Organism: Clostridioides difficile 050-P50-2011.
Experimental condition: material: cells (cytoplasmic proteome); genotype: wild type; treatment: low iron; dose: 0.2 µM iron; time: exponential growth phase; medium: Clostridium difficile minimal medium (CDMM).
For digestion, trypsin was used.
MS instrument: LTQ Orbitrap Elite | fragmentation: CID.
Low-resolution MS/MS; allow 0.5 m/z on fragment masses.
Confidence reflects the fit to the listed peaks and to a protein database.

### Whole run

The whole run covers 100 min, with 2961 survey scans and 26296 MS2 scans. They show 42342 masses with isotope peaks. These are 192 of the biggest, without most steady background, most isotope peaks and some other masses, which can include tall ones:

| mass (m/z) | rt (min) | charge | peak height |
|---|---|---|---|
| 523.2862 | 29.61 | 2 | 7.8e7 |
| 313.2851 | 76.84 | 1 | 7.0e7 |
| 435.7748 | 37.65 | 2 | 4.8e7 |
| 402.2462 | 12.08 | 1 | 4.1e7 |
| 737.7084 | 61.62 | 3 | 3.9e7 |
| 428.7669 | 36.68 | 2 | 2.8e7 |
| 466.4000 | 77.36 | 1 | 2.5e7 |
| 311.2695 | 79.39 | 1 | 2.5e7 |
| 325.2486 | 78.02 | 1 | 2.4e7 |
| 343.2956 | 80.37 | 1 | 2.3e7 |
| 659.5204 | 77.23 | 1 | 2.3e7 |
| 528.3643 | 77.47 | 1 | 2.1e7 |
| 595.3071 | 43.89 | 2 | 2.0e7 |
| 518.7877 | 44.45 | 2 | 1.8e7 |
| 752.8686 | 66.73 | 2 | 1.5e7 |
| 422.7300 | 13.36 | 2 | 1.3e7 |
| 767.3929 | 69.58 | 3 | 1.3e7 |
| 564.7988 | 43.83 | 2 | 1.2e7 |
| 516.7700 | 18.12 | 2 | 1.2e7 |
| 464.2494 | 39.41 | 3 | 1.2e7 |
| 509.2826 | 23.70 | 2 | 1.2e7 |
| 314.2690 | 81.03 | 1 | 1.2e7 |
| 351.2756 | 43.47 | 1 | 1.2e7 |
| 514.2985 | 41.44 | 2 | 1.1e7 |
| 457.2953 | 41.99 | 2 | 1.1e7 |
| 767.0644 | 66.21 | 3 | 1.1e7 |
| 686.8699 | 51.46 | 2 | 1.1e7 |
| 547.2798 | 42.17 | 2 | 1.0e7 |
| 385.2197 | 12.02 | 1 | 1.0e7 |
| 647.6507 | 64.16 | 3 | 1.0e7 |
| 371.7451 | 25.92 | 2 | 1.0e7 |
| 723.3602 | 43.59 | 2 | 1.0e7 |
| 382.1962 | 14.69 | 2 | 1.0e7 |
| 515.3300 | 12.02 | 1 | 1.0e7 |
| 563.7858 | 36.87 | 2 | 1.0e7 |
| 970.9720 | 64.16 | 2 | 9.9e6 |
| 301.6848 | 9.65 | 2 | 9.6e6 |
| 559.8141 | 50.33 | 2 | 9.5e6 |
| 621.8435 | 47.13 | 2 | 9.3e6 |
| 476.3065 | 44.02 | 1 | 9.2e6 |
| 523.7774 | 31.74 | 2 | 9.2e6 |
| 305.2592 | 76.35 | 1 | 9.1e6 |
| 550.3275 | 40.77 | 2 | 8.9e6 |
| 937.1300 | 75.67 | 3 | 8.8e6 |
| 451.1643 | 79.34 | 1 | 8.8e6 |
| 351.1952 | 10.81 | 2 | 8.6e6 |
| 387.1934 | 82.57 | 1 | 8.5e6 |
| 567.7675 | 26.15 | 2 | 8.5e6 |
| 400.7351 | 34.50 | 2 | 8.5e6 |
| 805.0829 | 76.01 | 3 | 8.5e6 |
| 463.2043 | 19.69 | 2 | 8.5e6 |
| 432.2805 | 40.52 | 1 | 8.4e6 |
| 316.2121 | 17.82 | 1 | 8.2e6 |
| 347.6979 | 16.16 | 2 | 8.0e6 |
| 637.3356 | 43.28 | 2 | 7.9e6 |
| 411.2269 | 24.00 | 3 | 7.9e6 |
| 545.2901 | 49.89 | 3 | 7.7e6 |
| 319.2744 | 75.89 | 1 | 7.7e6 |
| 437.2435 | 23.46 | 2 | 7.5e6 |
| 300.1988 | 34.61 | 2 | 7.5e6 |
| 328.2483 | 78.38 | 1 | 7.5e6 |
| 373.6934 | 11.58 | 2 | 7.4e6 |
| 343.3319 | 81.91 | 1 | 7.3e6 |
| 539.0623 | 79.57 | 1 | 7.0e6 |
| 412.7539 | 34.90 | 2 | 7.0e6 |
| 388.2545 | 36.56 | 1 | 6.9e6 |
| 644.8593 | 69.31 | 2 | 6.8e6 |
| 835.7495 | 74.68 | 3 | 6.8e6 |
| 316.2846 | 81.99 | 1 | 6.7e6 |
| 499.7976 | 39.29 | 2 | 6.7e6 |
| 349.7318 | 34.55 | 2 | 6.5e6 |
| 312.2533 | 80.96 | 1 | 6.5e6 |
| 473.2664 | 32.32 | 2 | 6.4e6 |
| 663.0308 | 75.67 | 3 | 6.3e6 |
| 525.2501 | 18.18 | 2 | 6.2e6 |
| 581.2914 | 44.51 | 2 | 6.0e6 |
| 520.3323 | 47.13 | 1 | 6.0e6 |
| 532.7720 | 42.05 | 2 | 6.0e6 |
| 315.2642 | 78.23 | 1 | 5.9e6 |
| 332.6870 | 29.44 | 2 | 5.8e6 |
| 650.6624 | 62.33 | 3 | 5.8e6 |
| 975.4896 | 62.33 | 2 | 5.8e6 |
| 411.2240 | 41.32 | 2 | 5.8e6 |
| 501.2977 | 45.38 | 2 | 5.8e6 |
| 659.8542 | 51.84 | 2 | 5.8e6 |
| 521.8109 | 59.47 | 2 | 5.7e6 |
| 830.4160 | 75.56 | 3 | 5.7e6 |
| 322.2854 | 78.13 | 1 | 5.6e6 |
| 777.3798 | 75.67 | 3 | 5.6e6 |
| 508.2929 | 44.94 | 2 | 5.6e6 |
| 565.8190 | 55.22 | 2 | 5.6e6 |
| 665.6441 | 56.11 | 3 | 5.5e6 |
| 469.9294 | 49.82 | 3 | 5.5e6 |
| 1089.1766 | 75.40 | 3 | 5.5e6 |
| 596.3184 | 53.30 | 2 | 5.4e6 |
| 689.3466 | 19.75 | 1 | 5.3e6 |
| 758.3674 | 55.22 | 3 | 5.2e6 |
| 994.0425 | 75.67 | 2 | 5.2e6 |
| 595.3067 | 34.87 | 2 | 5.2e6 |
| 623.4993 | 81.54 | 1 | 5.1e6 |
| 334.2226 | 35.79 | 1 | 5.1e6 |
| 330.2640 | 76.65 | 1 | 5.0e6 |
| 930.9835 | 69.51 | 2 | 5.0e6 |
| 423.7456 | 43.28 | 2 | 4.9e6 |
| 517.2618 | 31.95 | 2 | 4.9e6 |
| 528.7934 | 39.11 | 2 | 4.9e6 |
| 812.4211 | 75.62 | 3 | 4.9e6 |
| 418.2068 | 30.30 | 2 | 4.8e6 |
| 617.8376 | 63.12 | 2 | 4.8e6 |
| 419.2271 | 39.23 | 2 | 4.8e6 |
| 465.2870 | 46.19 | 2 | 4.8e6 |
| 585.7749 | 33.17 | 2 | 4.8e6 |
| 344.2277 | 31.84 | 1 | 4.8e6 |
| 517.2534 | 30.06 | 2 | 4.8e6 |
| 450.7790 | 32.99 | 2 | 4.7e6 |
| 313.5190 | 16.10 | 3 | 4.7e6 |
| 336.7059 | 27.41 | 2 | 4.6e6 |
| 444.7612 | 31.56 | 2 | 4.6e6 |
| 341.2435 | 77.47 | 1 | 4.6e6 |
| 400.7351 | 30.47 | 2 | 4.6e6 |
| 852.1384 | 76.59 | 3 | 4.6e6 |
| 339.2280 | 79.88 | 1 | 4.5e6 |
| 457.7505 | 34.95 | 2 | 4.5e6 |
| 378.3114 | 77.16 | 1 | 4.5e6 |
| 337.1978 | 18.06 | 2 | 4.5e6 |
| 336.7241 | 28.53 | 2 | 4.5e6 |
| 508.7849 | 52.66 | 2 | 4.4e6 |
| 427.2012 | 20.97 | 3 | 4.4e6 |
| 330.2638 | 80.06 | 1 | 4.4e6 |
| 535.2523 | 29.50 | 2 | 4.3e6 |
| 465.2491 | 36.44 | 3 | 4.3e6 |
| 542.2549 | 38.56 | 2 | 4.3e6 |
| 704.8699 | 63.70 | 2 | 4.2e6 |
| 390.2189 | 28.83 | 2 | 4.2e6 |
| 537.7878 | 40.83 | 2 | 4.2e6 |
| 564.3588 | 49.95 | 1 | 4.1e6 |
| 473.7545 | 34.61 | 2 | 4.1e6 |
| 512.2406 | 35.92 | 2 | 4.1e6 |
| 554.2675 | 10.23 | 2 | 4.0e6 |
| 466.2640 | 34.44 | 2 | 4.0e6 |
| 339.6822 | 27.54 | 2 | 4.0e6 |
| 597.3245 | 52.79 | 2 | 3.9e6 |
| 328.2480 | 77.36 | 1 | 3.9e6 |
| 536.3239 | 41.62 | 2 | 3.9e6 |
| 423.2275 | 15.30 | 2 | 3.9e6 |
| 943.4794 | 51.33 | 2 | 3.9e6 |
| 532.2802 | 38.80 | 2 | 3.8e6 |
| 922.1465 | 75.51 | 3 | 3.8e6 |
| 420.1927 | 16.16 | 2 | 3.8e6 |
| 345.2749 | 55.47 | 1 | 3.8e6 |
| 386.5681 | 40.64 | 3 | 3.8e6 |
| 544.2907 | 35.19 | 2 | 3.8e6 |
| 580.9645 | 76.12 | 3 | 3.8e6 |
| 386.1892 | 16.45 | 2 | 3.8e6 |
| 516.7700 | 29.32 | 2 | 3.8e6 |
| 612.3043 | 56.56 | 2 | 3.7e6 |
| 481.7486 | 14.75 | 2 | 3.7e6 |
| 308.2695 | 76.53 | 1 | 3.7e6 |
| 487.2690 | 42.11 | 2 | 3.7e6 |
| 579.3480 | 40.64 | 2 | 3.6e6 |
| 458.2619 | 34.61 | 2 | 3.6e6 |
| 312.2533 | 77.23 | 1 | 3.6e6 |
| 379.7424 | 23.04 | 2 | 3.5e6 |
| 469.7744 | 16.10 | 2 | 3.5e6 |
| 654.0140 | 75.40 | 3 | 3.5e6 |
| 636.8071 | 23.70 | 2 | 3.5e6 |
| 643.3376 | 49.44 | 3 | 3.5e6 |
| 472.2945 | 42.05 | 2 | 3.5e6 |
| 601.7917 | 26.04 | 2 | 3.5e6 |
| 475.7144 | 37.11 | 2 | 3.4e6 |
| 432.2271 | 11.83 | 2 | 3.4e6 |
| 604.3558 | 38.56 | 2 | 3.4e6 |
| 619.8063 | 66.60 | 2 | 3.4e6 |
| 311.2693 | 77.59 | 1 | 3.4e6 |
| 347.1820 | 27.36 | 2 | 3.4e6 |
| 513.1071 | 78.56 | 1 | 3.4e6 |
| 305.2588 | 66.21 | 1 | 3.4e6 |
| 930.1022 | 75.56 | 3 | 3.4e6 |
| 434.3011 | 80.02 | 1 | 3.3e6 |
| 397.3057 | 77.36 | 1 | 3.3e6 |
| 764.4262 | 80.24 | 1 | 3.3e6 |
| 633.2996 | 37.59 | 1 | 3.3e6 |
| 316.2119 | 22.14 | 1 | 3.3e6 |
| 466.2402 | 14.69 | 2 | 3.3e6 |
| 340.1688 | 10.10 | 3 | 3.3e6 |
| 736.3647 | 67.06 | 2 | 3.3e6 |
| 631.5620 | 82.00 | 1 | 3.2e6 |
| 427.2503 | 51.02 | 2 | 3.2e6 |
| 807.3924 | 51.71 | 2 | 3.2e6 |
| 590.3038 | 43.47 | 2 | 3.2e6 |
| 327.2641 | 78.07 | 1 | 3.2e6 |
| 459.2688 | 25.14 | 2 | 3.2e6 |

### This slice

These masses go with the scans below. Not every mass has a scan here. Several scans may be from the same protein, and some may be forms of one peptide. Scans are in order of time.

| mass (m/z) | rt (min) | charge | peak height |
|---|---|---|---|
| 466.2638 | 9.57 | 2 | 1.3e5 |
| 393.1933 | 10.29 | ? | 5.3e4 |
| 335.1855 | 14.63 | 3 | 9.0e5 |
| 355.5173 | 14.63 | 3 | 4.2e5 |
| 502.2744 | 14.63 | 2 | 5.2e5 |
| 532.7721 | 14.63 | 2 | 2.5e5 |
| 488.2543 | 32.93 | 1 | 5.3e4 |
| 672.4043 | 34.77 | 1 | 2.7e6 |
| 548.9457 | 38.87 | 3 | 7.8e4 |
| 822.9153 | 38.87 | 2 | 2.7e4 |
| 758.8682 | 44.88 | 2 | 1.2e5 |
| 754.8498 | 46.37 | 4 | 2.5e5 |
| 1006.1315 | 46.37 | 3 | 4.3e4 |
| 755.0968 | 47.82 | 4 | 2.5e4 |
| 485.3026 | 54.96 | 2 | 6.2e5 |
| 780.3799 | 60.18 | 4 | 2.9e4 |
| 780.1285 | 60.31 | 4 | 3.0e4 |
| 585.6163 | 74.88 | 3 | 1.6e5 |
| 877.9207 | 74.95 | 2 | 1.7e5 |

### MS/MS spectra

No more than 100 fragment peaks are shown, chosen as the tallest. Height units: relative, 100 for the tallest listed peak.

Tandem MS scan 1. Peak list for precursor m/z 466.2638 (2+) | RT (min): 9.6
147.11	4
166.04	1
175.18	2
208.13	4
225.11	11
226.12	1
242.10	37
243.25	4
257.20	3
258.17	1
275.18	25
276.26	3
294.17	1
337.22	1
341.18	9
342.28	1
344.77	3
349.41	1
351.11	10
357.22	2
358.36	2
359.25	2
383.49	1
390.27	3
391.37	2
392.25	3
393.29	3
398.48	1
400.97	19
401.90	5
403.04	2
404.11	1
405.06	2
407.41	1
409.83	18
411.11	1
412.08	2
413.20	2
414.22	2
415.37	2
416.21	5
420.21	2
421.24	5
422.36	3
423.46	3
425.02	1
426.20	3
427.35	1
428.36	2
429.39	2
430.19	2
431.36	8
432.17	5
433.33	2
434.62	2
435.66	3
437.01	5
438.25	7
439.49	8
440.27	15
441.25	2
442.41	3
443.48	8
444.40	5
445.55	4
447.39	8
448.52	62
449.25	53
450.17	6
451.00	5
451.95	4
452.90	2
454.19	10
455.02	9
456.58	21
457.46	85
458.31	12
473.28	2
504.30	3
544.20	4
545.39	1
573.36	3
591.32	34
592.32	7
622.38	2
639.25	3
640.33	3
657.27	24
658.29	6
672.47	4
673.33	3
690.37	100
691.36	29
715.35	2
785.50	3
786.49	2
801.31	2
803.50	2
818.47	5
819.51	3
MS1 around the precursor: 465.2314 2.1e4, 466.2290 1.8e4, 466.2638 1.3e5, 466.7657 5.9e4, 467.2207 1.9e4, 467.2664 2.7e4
Fragment assignments:
- 147.11: y1
- 275.18: y2
- 390.27: y3
- 504.30: y4
- 591.32: y5
- 690.37: y6
- 818.47: y7
- 409.83: y7++
- 242.10: b2
- 341.18: b3
- 657.27: b6
- 785.50: b7
- 257.20: y2-H2O
- 573.36: y5-H2O
- 225.11: b2-NH3
- 639.25: b6-H2O
- 640.33: b6-NH3
- 457.46: prec-H2O++
- 592.32: y5 iso1
- 658.29: b6 iso1
- 691.36: y6 iso1
- 786.49: b7 iso1
- 819.51: y7 iso1
Peptide call: IQVSNDKK
How sure: near certain
Source protein: Calcium-binding adhesion protein (CD630_27970, Q183N3)

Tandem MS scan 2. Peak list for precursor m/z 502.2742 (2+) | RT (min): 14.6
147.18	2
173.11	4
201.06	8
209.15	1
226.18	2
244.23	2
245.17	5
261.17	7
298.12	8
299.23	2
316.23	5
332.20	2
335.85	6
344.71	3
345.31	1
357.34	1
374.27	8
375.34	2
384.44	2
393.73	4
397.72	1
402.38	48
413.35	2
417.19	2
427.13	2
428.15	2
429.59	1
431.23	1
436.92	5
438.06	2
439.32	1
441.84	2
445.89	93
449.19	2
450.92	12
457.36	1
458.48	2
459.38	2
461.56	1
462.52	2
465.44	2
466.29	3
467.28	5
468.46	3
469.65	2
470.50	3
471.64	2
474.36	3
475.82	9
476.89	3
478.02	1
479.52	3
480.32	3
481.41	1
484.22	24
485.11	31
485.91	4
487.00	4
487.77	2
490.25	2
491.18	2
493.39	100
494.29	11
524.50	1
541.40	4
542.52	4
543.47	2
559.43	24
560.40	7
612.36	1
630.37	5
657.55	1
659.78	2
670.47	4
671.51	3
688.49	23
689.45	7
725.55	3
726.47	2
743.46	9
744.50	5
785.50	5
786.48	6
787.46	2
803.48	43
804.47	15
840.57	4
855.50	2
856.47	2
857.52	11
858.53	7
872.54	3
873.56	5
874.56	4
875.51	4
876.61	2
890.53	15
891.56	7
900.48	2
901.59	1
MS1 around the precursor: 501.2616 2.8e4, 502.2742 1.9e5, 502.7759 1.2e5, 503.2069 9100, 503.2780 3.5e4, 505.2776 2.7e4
Fragment assignments:
- 261.17: y2
- 374.27: y3
- 559.43: y5
- 688.49: y6
- 803.48: y7
- 402.38: y7++
- 890.53: y8
- 445.89: y8++
- 316.23: b3
- 630.37: b6
- 743.46: b7
- 857.52: b8
- 670.47: y6-H2O
- 785.50: y7-H2O
- 786.48: y7-NH3
- 872.54: y8-H2O
- 298.12: b3-H2O
- 484.22: b5-H2O
- 173.11: a2
- 493.39: prec-H2O++
- 375.34: y3 iso1
- 560.40: y5 iso1
- 689.45: y6 iso1
- 744.50: b7 iso1
- 787.46: y7-NH3 iso1
- 804.47: y7 iso1
- 858.53: b8 iso1
- 891.56: y8 iso1
Peptide call: LSDEGKINK
How sure: near certain
Source protein: Calcium-binding adhesion protein (CD630_27970, Q183N3)

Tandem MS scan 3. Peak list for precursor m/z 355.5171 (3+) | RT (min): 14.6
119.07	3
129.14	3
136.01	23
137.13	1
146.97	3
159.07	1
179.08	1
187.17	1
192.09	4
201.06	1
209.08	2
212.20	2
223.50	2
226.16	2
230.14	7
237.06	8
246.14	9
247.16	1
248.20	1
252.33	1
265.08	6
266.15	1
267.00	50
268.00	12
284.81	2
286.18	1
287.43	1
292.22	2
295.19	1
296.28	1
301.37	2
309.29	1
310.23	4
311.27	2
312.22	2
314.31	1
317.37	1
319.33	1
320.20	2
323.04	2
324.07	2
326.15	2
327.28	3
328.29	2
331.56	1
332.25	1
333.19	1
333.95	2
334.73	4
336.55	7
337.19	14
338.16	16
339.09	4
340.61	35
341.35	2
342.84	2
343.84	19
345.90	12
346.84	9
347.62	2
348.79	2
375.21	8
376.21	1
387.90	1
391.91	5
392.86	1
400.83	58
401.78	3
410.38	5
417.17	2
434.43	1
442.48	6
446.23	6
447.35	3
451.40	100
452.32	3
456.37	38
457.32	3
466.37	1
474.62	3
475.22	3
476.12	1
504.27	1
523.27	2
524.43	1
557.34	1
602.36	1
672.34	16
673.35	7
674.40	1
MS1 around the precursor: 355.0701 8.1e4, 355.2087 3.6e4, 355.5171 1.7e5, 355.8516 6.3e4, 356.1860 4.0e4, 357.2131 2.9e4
Fragment assignments:
- 246.14: y2
- 446.23: y4
- 672.34: y6
- 400.83: y7++
- 451.40: y8++
- 265.08: b2
- 310.23: b5++
- 345.90: b6++
- 410.38: b7++
- 136.01: Imm-Y
Peptide call: YTKPEAEAR
How sure: near certain
Source protein: Calcium-binding adhesion protein (CD630_27970, Q183N3)

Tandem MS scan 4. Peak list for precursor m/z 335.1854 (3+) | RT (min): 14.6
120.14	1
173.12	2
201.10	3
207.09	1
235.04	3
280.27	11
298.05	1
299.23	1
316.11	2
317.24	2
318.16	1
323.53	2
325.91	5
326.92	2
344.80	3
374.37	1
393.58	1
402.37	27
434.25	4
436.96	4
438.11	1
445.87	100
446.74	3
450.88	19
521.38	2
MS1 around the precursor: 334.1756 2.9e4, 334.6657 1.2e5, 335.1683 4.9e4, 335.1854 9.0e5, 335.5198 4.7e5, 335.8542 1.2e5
Same neutral mass as scan 2, in a different charge state and at about the same time. The peaks in common include that scan's b3, y7++ and y8++.
Fragment assignments:
- 280.27: y5++
- 344.80: y6++
- 402.37: y7++
- 445.87: y8++
- 201.10: b2
- 316.11: b3
- 173.12: a2
Peptide call: LSDEGKINK
How sure: near certain
Source protein: Calcium-binding adhesion protein (CD630_27970, Q183N3)

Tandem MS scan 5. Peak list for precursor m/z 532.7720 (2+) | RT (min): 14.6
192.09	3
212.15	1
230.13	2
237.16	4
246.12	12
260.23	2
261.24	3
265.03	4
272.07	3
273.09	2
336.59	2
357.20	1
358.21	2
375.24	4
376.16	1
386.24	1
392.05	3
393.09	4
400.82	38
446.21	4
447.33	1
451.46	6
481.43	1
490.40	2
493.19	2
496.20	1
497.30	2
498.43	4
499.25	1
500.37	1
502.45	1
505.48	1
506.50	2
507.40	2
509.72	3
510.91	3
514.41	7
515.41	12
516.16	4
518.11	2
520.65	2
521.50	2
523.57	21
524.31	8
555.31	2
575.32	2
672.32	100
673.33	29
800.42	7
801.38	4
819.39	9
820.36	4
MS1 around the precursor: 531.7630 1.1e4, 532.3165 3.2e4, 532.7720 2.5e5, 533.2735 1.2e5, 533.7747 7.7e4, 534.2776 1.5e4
Same neutral mass as scan 3, in a different charge state and at about the same time. Shared peaks include scan 3's b2, y2, y4, y6 and y7++.
Fragment assignments:
- 246.12: y2
- 446.21: y4
- 575.32: y5
- 672.32: y6
- 800.42: y7
- 400.82: y7++
- 265.03: b2
- 393.09: b3
- 819.39: b7
- 358.21: y3-NH3
- 237.16: a2
- 523.57: prec-H2O++
- 447.33: y4 iso1
- 820.36: b7 iso1
Peptide call: YTKPEAEAR
How sure: near certain
Source protein: Calcium-binding adhesion protein (CD630_27970, Q183N3)

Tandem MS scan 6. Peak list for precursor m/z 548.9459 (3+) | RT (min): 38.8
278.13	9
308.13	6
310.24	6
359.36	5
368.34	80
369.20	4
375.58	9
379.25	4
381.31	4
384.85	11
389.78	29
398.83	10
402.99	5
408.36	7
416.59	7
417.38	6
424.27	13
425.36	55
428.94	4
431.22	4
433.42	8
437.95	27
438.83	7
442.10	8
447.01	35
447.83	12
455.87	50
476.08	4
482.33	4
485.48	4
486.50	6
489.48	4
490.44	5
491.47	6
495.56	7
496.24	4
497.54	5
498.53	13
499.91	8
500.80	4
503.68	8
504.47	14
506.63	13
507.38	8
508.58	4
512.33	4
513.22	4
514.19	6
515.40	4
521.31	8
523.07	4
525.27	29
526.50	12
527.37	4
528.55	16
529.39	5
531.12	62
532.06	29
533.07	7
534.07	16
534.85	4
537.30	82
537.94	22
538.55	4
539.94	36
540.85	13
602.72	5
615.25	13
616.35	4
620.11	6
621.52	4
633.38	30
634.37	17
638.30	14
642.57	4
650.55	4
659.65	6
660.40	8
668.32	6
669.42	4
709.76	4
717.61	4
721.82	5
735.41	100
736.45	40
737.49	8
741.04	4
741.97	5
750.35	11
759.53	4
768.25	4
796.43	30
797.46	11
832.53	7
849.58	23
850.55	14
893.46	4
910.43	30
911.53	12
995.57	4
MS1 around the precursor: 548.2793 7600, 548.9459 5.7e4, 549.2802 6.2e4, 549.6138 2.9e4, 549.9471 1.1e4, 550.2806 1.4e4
Fragment assignments:
- 310.24: y2
- 424.27: y3
- 525.27: y4
- 638.30: y5
- 735.41: y6
- 368.34: y6++
- 849.58: y7
- 425.36: y7++
- 506.63: y8++
- 431.22: b4
- 633.38: b6
- 796.43: b7
- 398.83: b7++
- 910.43: b8
- 455.87: b8++
- 504.47: b9++
- 668.32: b12++
- 615.25: b6-H2O
- 389.78: b7-H2O++
- 736.45: y6 iso1
- 797.46: b7 iso1
- 850.55: y7 iso1
- 911.53: b8 iso1
Peptide call: KNTSTTYNPLTNYK
How sure: near certain
Source protein: Calcium-binding adhesion protein (CD630_27970, Q183N3)

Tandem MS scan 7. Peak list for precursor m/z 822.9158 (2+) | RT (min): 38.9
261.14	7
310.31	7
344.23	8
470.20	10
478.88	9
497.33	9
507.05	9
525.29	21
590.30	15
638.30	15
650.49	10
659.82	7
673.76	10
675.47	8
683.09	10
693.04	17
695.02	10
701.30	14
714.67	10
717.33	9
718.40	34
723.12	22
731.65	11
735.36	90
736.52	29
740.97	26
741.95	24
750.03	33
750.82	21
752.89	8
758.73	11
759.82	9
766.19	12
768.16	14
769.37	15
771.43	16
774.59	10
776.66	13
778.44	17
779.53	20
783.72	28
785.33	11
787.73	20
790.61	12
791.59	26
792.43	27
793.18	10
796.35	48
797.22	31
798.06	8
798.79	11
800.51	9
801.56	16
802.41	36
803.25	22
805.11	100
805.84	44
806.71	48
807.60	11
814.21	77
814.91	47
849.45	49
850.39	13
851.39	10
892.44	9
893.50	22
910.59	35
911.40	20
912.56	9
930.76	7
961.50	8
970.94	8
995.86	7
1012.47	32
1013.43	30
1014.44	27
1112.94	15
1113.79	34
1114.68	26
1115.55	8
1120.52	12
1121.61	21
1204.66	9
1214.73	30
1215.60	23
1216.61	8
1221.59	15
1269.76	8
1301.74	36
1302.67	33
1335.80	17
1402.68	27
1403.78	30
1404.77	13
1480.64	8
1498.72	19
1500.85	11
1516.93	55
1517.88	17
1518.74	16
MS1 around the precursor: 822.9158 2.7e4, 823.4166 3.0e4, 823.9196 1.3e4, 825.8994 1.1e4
Same neutral mass as scan 6, at another charge and at about the same time. The peaks in common include scan 6's b7, b8, y2, y4, y5, y6, y7 and y8++.
Fragment assignments:
- 310.31: y2
- 525.29: y4
- 638.30: y5
- 735.36: y6
- 849.45: y7
- 1012.47: y8
- 507.05: y8++
- 1113.79: y9
- 1214.73: y10
- 1301.74: y11
- 1402.68: y12
- 1516.93: y13
- 344.23: b3
- 796.35: b7
- 910.59: b8
- 1120.52: b10
- 1221.59: b11
- 1335.80: b12
- 1498.72: b13
- 778.44: b7-H2O
- 892.44: b8-H2O
- 893.50: b8-NH3
- 1204.66: b11-NH3
- 750.03: b13++ or y13-H2O++
- 814.21: prec-H2O++
- 736.52: y6 iso1
- 797.22: b7 iso1
- 850.39: y7 iso1
- 911.40: b8 iso1
- 1114.68: y9 iso1
- 1215.60: y10 iso1
- 1302.67: y11 iso1
- 1517.88: y13 iso1
Peptide call: KNTSTTYNPLTNYK
How sure: near certain
Source protein: Calcium-binding adhesion protein (CD630_27970, Q183N3)

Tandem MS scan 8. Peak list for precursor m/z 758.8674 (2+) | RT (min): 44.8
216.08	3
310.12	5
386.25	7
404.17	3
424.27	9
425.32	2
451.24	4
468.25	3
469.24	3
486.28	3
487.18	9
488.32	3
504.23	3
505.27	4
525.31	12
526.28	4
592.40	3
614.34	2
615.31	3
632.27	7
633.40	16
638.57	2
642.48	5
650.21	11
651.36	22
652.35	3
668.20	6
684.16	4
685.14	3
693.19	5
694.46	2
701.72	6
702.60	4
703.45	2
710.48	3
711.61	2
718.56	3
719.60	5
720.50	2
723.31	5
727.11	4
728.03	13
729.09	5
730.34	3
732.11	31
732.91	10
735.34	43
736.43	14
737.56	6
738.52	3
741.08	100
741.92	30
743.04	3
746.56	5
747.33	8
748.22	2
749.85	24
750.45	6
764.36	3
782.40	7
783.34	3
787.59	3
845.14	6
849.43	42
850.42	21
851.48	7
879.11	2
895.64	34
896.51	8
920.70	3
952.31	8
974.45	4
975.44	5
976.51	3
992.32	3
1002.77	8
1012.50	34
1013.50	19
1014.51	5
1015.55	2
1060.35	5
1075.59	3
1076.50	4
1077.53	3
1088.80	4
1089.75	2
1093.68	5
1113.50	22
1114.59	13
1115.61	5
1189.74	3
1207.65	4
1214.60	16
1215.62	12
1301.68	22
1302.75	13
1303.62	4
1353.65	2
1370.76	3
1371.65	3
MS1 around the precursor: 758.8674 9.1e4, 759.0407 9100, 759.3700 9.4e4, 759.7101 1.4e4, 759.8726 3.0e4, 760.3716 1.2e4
Against scan 6, this peptide measures about 128.10 Da lighter. Recurring here: scan 6's y2, y3, y4, y6 and y7. Shifted by that mass: that scan's b6 to 505.27 (b5 here), b7 to 668.20 (b6 here), b8 to 782.40 (b7 here).
Fragment assignments:
- 310.12: y2
- 424.27: y3
- 525.31: y4
- 735.34: y6
- 849.43: y7
- 1012.50: y8
- 1113.50: y9
- 1214.60: y10
- 1301.68: y11
- 651.36: y11++
- 216.08: b2
- 404.17: b4
- 505.27: b5
- 668.20: b6
- 782.40: b7
- 1207.65: b11
- 1370.76: b12
- 386.25: b4-H2O
- 487.18: b5-H2O
- 650.21: b6-H2O
- 764.36: b7-H2O
- 974.45: b9-H2O
- 975.44: b9-NH3
- 1075.59: b10-H2O
- 1076.50: b10-NH3
- 1353.65: b12-NH3
- 749.85: prec-H2O++
- 526.28: y4 iso1
- 736.43: y6 iso1
- 783.34: b7 iso1
- 850.42: y7 iso1
- 976.51: b9-NH3 iso1
- 1013.50: y8 iso1
- 1077.53: b10-NH3 iso1
- 1114.59: y9 iso1
- 1215.62: y10 iso1
- 1302.75: y11 iso1
- 1371.65: b12 iso1
Peptide call: NTSTTYNPLTNYK
How sure: near certain
Source protein: Calcium-binding adhesion protein (CD630_27970, Q183N3)

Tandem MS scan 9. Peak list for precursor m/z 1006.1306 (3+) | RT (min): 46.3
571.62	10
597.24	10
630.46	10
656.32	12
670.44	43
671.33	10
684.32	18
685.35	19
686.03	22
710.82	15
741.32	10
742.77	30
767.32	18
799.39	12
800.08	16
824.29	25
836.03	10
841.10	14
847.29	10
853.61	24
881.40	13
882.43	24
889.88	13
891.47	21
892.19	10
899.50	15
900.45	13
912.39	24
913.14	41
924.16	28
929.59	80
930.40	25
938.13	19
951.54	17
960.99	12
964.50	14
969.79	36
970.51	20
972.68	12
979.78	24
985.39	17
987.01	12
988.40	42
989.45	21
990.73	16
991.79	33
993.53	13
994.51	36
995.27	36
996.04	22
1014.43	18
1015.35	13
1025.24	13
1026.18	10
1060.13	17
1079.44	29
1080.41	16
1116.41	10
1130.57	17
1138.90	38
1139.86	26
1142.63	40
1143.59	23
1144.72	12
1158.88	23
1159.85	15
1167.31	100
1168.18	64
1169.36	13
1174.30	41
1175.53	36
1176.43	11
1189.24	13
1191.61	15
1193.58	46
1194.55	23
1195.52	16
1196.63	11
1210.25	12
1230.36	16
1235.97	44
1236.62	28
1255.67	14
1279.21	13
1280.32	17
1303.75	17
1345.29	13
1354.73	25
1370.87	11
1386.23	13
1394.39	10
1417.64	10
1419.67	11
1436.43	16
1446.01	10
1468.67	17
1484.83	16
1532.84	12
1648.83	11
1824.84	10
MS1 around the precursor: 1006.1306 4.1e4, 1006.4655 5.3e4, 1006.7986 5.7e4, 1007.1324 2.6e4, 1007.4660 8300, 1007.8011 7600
Fragment assignments:
- 670.44: y6
- 899.50: y8
- 1014.43: y9
- 1142.63: y10
- 1255.67: y11
- 1484.83: y13
- 799.39: y14++
- 969.79: y17++
- 1138.90: y20++
- 1167.31: y21++
- 1235.97: y22++
- 1279.21: y23++
- 684.32: b6
- 741.32: b7
- 951.54: b9
- 1079.44: b10
- 1193.58: b11
- 1419.67: b13
- 1532.84: b14
- 938.13: b17++
- 1174.30: b21++
- 1303.75: b24++
- 882.43: y8-NH3
- 824.29: b15++ or y22+++
- 881.40: b16++ or y8-H2O
- 671.33: y6 iso1
- 1015.35: y9 iso1
- 1080.41: b10 iso1
- 1143.59: y10 iso1
- 1194.55: b11 iso1
Peptide call: TENDSHGPLQNPEIDNIKDNDASTTYK
How sure: near certain
Source protein: Calcium-binding adhesion protein (CD630_27970, Q183N3)

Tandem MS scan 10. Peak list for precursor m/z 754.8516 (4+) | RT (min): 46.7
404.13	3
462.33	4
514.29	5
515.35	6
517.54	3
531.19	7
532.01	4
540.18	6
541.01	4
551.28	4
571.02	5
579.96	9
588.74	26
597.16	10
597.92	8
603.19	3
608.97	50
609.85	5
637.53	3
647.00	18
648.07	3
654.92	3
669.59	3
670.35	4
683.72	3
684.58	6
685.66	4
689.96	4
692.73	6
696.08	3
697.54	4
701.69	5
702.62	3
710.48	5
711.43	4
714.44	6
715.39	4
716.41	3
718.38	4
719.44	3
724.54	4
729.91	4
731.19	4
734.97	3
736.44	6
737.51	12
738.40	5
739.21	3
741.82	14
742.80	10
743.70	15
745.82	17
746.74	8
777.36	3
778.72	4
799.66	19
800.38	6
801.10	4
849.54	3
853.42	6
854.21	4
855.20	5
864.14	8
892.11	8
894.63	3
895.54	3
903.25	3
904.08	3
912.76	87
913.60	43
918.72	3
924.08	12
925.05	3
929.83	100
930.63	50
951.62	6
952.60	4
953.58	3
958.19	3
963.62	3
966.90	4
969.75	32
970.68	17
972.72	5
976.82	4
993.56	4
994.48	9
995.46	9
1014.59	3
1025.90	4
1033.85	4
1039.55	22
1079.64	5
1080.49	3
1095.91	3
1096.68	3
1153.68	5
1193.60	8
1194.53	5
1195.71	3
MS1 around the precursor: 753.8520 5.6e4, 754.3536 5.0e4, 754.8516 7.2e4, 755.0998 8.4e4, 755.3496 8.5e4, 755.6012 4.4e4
The same neutral mass as scan 9, in a different charge state and at about the same time. Recurring here: that scan's b11, y6, y14++ and y17++.
Fragment assignments:
- 670.35: y6
- 799.66: y14++
- 912.76: y16++
- 608.97: y16+++
- 969.75: y17++
- 647.00: y17+++
- 929.83: y25+++
- 1193.60: b11
- 597.16: b11++
- 1194.53: b11 iso1
Peptide call: TENDSHGPLQNPEIDNIKDNDASTTYK
How sure: near certain
Source protein: Calcium-binding adhesion protein (CD630_27970, Q183N3)

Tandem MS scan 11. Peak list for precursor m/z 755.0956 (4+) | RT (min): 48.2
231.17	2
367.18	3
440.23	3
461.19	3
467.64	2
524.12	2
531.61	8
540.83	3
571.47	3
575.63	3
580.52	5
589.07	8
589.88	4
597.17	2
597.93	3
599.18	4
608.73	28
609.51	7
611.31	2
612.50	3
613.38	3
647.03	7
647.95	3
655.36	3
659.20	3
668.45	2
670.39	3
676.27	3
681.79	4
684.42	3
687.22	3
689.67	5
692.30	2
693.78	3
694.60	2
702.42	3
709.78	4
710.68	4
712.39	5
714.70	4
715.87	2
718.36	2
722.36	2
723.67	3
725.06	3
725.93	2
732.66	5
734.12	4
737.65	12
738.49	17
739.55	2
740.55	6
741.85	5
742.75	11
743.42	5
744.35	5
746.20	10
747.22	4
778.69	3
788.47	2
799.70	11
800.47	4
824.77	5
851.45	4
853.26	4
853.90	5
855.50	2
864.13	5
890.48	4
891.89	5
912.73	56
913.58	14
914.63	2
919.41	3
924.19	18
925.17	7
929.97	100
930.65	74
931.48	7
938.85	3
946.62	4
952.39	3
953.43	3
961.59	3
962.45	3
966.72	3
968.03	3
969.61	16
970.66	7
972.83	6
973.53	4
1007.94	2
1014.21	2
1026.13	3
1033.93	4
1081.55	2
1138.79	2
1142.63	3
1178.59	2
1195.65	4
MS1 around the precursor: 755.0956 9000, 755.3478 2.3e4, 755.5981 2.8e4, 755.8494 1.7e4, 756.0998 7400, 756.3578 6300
Against scan 10, the neutral mass is about 0.98 Da heavier. Shared peaks include scan 10's y6, y14++, y16++, y16+++ and y17++.
Fragment assignments:
- 670.39: y6
- 1142.63: y10
- 742.75: y13++
- 799.70: y14++
- 912.73: y16++
- 608.73: y16+++
- 969.61: y17++
- 231.17: b2
- 461.19: b4
- 952.39: b9
Peptide call: TEN(deam)DSHGPLQNPEIDNIKDNDASTTYK
How sure: very likely
Source protein: Calcium-binding adhesion protein (CD630_27970, Q183N3)

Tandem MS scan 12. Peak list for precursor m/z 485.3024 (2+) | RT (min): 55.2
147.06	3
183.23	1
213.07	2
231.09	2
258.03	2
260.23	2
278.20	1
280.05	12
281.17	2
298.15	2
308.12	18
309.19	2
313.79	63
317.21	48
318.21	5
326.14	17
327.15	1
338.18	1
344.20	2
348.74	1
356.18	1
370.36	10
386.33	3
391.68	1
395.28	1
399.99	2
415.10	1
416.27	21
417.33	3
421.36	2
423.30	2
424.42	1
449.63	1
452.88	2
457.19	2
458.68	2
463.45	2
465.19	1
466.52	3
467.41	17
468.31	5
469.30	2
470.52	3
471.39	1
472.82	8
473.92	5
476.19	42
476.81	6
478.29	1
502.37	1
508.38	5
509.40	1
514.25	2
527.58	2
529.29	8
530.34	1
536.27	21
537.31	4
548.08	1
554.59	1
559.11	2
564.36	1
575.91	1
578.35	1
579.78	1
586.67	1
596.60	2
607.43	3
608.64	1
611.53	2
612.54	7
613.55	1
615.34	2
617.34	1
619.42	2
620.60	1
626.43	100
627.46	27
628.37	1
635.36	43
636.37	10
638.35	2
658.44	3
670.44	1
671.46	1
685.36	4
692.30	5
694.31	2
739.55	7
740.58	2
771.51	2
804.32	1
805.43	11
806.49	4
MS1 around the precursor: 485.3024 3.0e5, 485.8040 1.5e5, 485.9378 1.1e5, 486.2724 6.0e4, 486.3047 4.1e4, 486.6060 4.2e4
Fragment assignments:
- 147.06: y1
- 317.21: y3
- 416.27: y4
- 529.29: y5
- 626.43: y6
- 313.79: y6++
- 739.55: y7
- 370.36: y7++
- 213.07: b2-H2O
- 326.14: b3-H2O
- 423.30: b4-H2O
- 536.27: b5-H2O
- 635.36: b6-H2O
- 692.30: b7-H2O
- 805.43: b8-H2O
- 476.19: prec-H2O++
- 417.33: y4 iso1
- 530.34: y5 iso1
- 537.31: b5-H2O iso1
- 627.46: y6 iso1
- 636.37: b6-H2O iso1
- 740.58: y7 iso1
- 806.49: b8-H2O iso1
Peptide call: ETLPIVGLK
How sure: near certain
Source protein: Calcium-binding adhesion protein (CD630_27970, Q183N3)

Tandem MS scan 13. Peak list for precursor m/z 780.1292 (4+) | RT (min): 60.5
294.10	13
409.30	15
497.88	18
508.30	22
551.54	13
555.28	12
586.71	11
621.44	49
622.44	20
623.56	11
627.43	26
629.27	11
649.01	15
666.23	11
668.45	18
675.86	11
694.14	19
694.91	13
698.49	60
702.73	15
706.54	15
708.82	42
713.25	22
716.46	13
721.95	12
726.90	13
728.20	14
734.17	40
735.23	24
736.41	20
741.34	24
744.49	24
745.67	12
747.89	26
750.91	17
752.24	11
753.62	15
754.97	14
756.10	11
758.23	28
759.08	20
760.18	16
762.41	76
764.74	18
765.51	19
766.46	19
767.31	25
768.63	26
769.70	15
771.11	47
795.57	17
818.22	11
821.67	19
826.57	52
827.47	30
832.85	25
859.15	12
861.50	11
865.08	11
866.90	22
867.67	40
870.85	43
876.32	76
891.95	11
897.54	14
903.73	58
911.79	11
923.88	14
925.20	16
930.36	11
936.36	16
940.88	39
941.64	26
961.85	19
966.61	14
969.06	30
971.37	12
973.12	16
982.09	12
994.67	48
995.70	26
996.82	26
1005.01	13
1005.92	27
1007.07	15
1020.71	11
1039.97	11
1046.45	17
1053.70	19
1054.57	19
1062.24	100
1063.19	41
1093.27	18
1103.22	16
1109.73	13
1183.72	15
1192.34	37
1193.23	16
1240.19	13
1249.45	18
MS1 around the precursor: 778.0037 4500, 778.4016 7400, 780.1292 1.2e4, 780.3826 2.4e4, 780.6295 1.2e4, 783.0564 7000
Fragment assignments:
- 294.10: y2
- 409.30: y3
- 508.30: y4
- 621.44: y5
- 734.17: y6
- 897.54: y7
- 994.67: y8
- 629.27: b5
- 826.57: b14++
- 876.32: b15++
- 940.88: b16++
- 1005.01: b17++
- 1062.24: b18++
- 1192.34: b20++
- 903.73: b23+++
- 622.44: y5 iso1
- 735.23: y6 iso1
- 995.70: y8 iso1
Peptide call: AEWNKDPQKDPDINVEENPYIIVDM(ox)K picked at isotope +1
How sure: very likely
Source protein: Calcium-binding adhesion protein (CD630_27970, Q183N3)

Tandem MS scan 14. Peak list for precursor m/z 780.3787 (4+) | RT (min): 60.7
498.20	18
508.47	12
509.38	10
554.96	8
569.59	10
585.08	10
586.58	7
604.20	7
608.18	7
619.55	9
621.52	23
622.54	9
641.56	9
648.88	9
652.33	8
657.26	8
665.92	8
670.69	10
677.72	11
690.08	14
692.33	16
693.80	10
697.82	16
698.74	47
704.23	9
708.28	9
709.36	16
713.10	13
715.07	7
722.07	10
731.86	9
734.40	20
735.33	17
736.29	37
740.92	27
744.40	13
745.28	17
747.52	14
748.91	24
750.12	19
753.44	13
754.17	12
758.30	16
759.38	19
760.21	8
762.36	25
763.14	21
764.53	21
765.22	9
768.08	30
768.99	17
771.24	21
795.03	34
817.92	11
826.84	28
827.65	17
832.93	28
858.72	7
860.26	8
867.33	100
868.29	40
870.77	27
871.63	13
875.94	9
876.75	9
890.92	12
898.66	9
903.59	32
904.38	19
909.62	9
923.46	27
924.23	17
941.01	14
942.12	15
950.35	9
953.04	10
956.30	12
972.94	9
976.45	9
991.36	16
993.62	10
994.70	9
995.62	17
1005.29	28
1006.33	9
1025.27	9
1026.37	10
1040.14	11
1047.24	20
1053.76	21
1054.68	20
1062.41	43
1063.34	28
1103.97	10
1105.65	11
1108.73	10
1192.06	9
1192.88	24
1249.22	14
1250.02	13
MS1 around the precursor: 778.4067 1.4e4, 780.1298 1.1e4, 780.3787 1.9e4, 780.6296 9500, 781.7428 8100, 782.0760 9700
Fragment assignments:
- 734.40: y6
- 1108.73: y9
- 554.96: y9++
- 953.04: y16++
- 744.40: b6
- 875.94: b15++
- 1062.41: b18++
- 1192.06: b20++
- 795.03: b20+++
- 903.59: b23+++
- 604.20: y5-NH3
Peptide call: AEWNKDPQKDPDINVEENPYIIVDM(ox)K picked at isotope +2
How sure: likely
Alternatives: AEWN(deam)KDPQKDPDINVEENPYIIVDM(ox)K picked at isotope +1 (long shot); AEWNKDPQKDPDIN(deam)VEENPYIIVDM(ox)K picked at isotope +1 (long shot)
The 1 Da shift has two readings: isotope or deamidation.
Source protein: Calcium-binding adhesion protein (CD630_27970, Q183N3)

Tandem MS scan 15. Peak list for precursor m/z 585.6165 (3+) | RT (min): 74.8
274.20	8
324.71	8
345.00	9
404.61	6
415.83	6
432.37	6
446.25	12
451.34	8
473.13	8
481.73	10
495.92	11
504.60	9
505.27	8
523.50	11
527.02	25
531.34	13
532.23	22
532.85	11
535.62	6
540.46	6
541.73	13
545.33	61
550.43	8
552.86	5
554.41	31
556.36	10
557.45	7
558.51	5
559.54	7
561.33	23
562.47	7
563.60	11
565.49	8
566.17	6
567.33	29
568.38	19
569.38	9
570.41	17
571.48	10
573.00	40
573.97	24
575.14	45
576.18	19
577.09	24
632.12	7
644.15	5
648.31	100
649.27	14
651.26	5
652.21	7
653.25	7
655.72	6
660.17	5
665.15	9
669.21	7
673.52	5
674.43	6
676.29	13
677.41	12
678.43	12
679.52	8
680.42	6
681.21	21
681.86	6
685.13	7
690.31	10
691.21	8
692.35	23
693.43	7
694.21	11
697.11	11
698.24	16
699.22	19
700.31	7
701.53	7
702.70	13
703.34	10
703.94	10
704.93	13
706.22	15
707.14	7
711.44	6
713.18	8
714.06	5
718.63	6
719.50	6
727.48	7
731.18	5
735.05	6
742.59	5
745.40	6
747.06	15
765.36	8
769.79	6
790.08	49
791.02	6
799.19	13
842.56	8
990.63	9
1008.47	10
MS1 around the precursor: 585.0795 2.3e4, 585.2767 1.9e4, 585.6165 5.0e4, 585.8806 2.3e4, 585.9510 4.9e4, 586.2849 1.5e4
Fragment assignments:
- 274.20: y2
- 446.25: y4
- 561.33: y5
- 648.31: y6
- 481.73: y9++
- 532.23: y10++
- 706.22: y13++
- 799.19: y14++
- 345.00: b3
- 692.35: b6
- 1008.47: b9
- 554.41: b10++
- 495.92: b9-H2O++
- 545.33: b10-H2O++
- 562.47: y5 iso1
- 649.27: y6 iso1
- 693.43: b6 iso1
Peptide call: SAWSFITNTVSDGDVR
How sure: near certain
Source protein: Calcium-binding adhesion protein (CD630_27970, Q183N3)

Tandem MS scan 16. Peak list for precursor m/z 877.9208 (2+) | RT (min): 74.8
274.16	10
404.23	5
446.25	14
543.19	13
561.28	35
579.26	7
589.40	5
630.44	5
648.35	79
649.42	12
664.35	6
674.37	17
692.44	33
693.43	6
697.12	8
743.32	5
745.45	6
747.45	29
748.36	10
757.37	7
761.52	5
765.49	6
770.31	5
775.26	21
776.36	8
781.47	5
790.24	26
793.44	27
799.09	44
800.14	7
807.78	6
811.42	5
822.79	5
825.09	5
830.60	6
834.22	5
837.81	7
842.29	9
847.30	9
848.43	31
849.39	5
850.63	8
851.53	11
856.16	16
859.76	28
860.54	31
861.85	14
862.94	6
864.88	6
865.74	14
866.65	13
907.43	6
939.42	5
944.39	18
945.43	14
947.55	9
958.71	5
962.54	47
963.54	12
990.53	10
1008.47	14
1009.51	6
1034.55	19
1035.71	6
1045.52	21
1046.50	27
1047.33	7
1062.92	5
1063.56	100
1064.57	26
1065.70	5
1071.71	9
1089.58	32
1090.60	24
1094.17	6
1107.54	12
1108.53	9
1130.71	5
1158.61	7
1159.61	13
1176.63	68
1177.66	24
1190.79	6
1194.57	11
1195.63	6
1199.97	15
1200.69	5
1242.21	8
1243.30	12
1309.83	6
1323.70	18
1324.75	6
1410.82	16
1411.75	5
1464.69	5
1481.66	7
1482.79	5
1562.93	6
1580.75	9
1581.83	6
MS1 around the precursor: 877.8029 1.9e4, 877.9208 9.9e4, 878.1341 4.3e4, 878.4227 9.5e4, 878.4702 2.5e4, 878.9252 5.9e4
Same neutral mass as scan 15, at another charge and at about the same time. Shared peaks include scan 15's b6, b9, y2, y4, y5, y6 and y14++.
Fragment assignments:
- 274.16: y2
- 446.25: y4
- 561.28: y5
- 648.35: y6
- 747.45: y7
- 848.43: y8
- 962.54: y9
- 1063.56: y10
- 1176.63: y11
- 1323.70: y12
- 1410.82: y13
- 799.09: y14++
- 579.26: b5
- 692.44: b6
- 793.44: b7
- 907.43: b8
- 1008.47: b9
- 1107.54: b10
- 1194.57: b11
- 1481.66: b14
- 1580.75: b15
- 1045.52: y10-H2O
- 1046.50: y10-NH3
- 1158.61: y11-H2O
- 1159.61: y11-NH3
- 674.37: b6-H2O
- 990.53: b9-H2O
- 1089.58: b10-H2O
- 1464.69: b14-NH3
- 404.23: a4
- 664.35: a6
- 765.49: a7
- 649.42: y6 iso1
- 693.43: b6 iso1
- 748.36: y7 iso1
- 849.39: y8 iso1
- 963.54: y9 iso1
- 1009.51: b9 iso1
- 1047.33: y10-NH3 iso1
- 1064.57: y10 iso1
- 1108.53: b10 iso1
- 1177.66: y11 iso1
- 1195.63: b11 iso1
- 1324.75: y12 iso1
- 1411.75: y13 iso1
- 1482.79: b14 iso1
- 1581.83: b15 iso1
Peptide call: SAWSFITNTVSDGDVR
How sure: near certain
Source protein: Calcium-binding adhesion protein (CD630_27970, Q183N3)

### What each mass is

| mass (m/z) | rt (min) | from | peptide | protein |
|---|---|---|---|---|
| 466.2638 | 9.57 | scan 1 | IQVSNDKK | Calcium-binding adhesion protein (Q183N3) |
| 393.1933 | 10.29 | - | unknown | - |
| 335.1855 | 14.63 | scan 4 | LSDEGKINK | Calcium-binding adhesion protein (Q183N3) |
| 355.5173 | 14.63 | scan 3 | YTKPEAEAR | Calcium-binding adhesion protein (Q183N3) |
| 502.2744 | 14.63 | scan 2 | LSDEGKINK | Calcium-binding adhesion protein (Q183N3) |
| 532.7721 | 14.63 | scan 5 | YTKPEAEAR | Calcium-binding adhesion protein (Q183N3) |
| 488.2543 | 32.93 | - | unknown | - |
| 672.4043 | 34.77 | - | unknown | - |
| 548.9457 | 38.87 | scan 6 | KNTSTTYNPLTNYK | Calcium-binding adhesion protein (Q183N3) |
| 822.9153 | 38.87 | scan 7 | KNTSTTYNPLTNYK | Calcium-binding adhesion protein (Q183N3) |
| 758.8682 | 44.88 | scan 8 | NTSTTYNPLTNYK | Calcium-binding adhesion protein (Q183N3) |
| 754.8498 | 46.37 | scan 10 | TENDSHGPLQNPEIDNIKDNDASTTYK | Calcium-binding adhesion protein (Q183N3) |
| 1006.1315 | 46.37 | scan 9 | TENDSHGPLQNPEIDNIKDNDASTTYK | Calcium-binding adhesion protein (Q183N3) |
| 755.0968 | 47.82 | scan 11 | TEN(deam)DSHGPLQNPEIDNIKDNDASTTYK | Calcium-binding adhesion protein (Q183N3) |
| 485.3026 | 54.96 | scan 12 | ETLPIVGLK | Calcium-binding adhesion protein (Q183N3) |
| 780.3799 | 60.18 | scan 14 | AEWNKDPQKDPDINVEENPYIIVDM(ox)K picked at isotope +2 (uncertain) | Calcium-binding adhesion protein (Q183N3) |
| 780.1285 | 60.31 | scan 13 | AEWNKDPQKDPDINVEENPYIIVDM(ox)K picked at isotope +1 | Calcium-binding adhesion protein (Q183N3) |
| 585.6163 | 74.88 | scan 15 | SAWSFITNTVSDGDVR | Calcium-binding adhesion protein (Q183N3) |
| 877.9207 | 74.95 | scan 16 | SAWSFITNTVSDGDVR | Calcium-binding adhesion protein (Q183N3) |

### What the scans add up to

- Scans 1, 2, 3, 4, 5, 6, 7, 8, 9, 10, 11, 12, 13, 14, 15 and 16: 9 peptides of Calcium-binding adhesion protein (CD630_27970, Q183N3). These scans cover residues 1594-1645, 1652-1695 and 1707-1728 of its 1987 residues.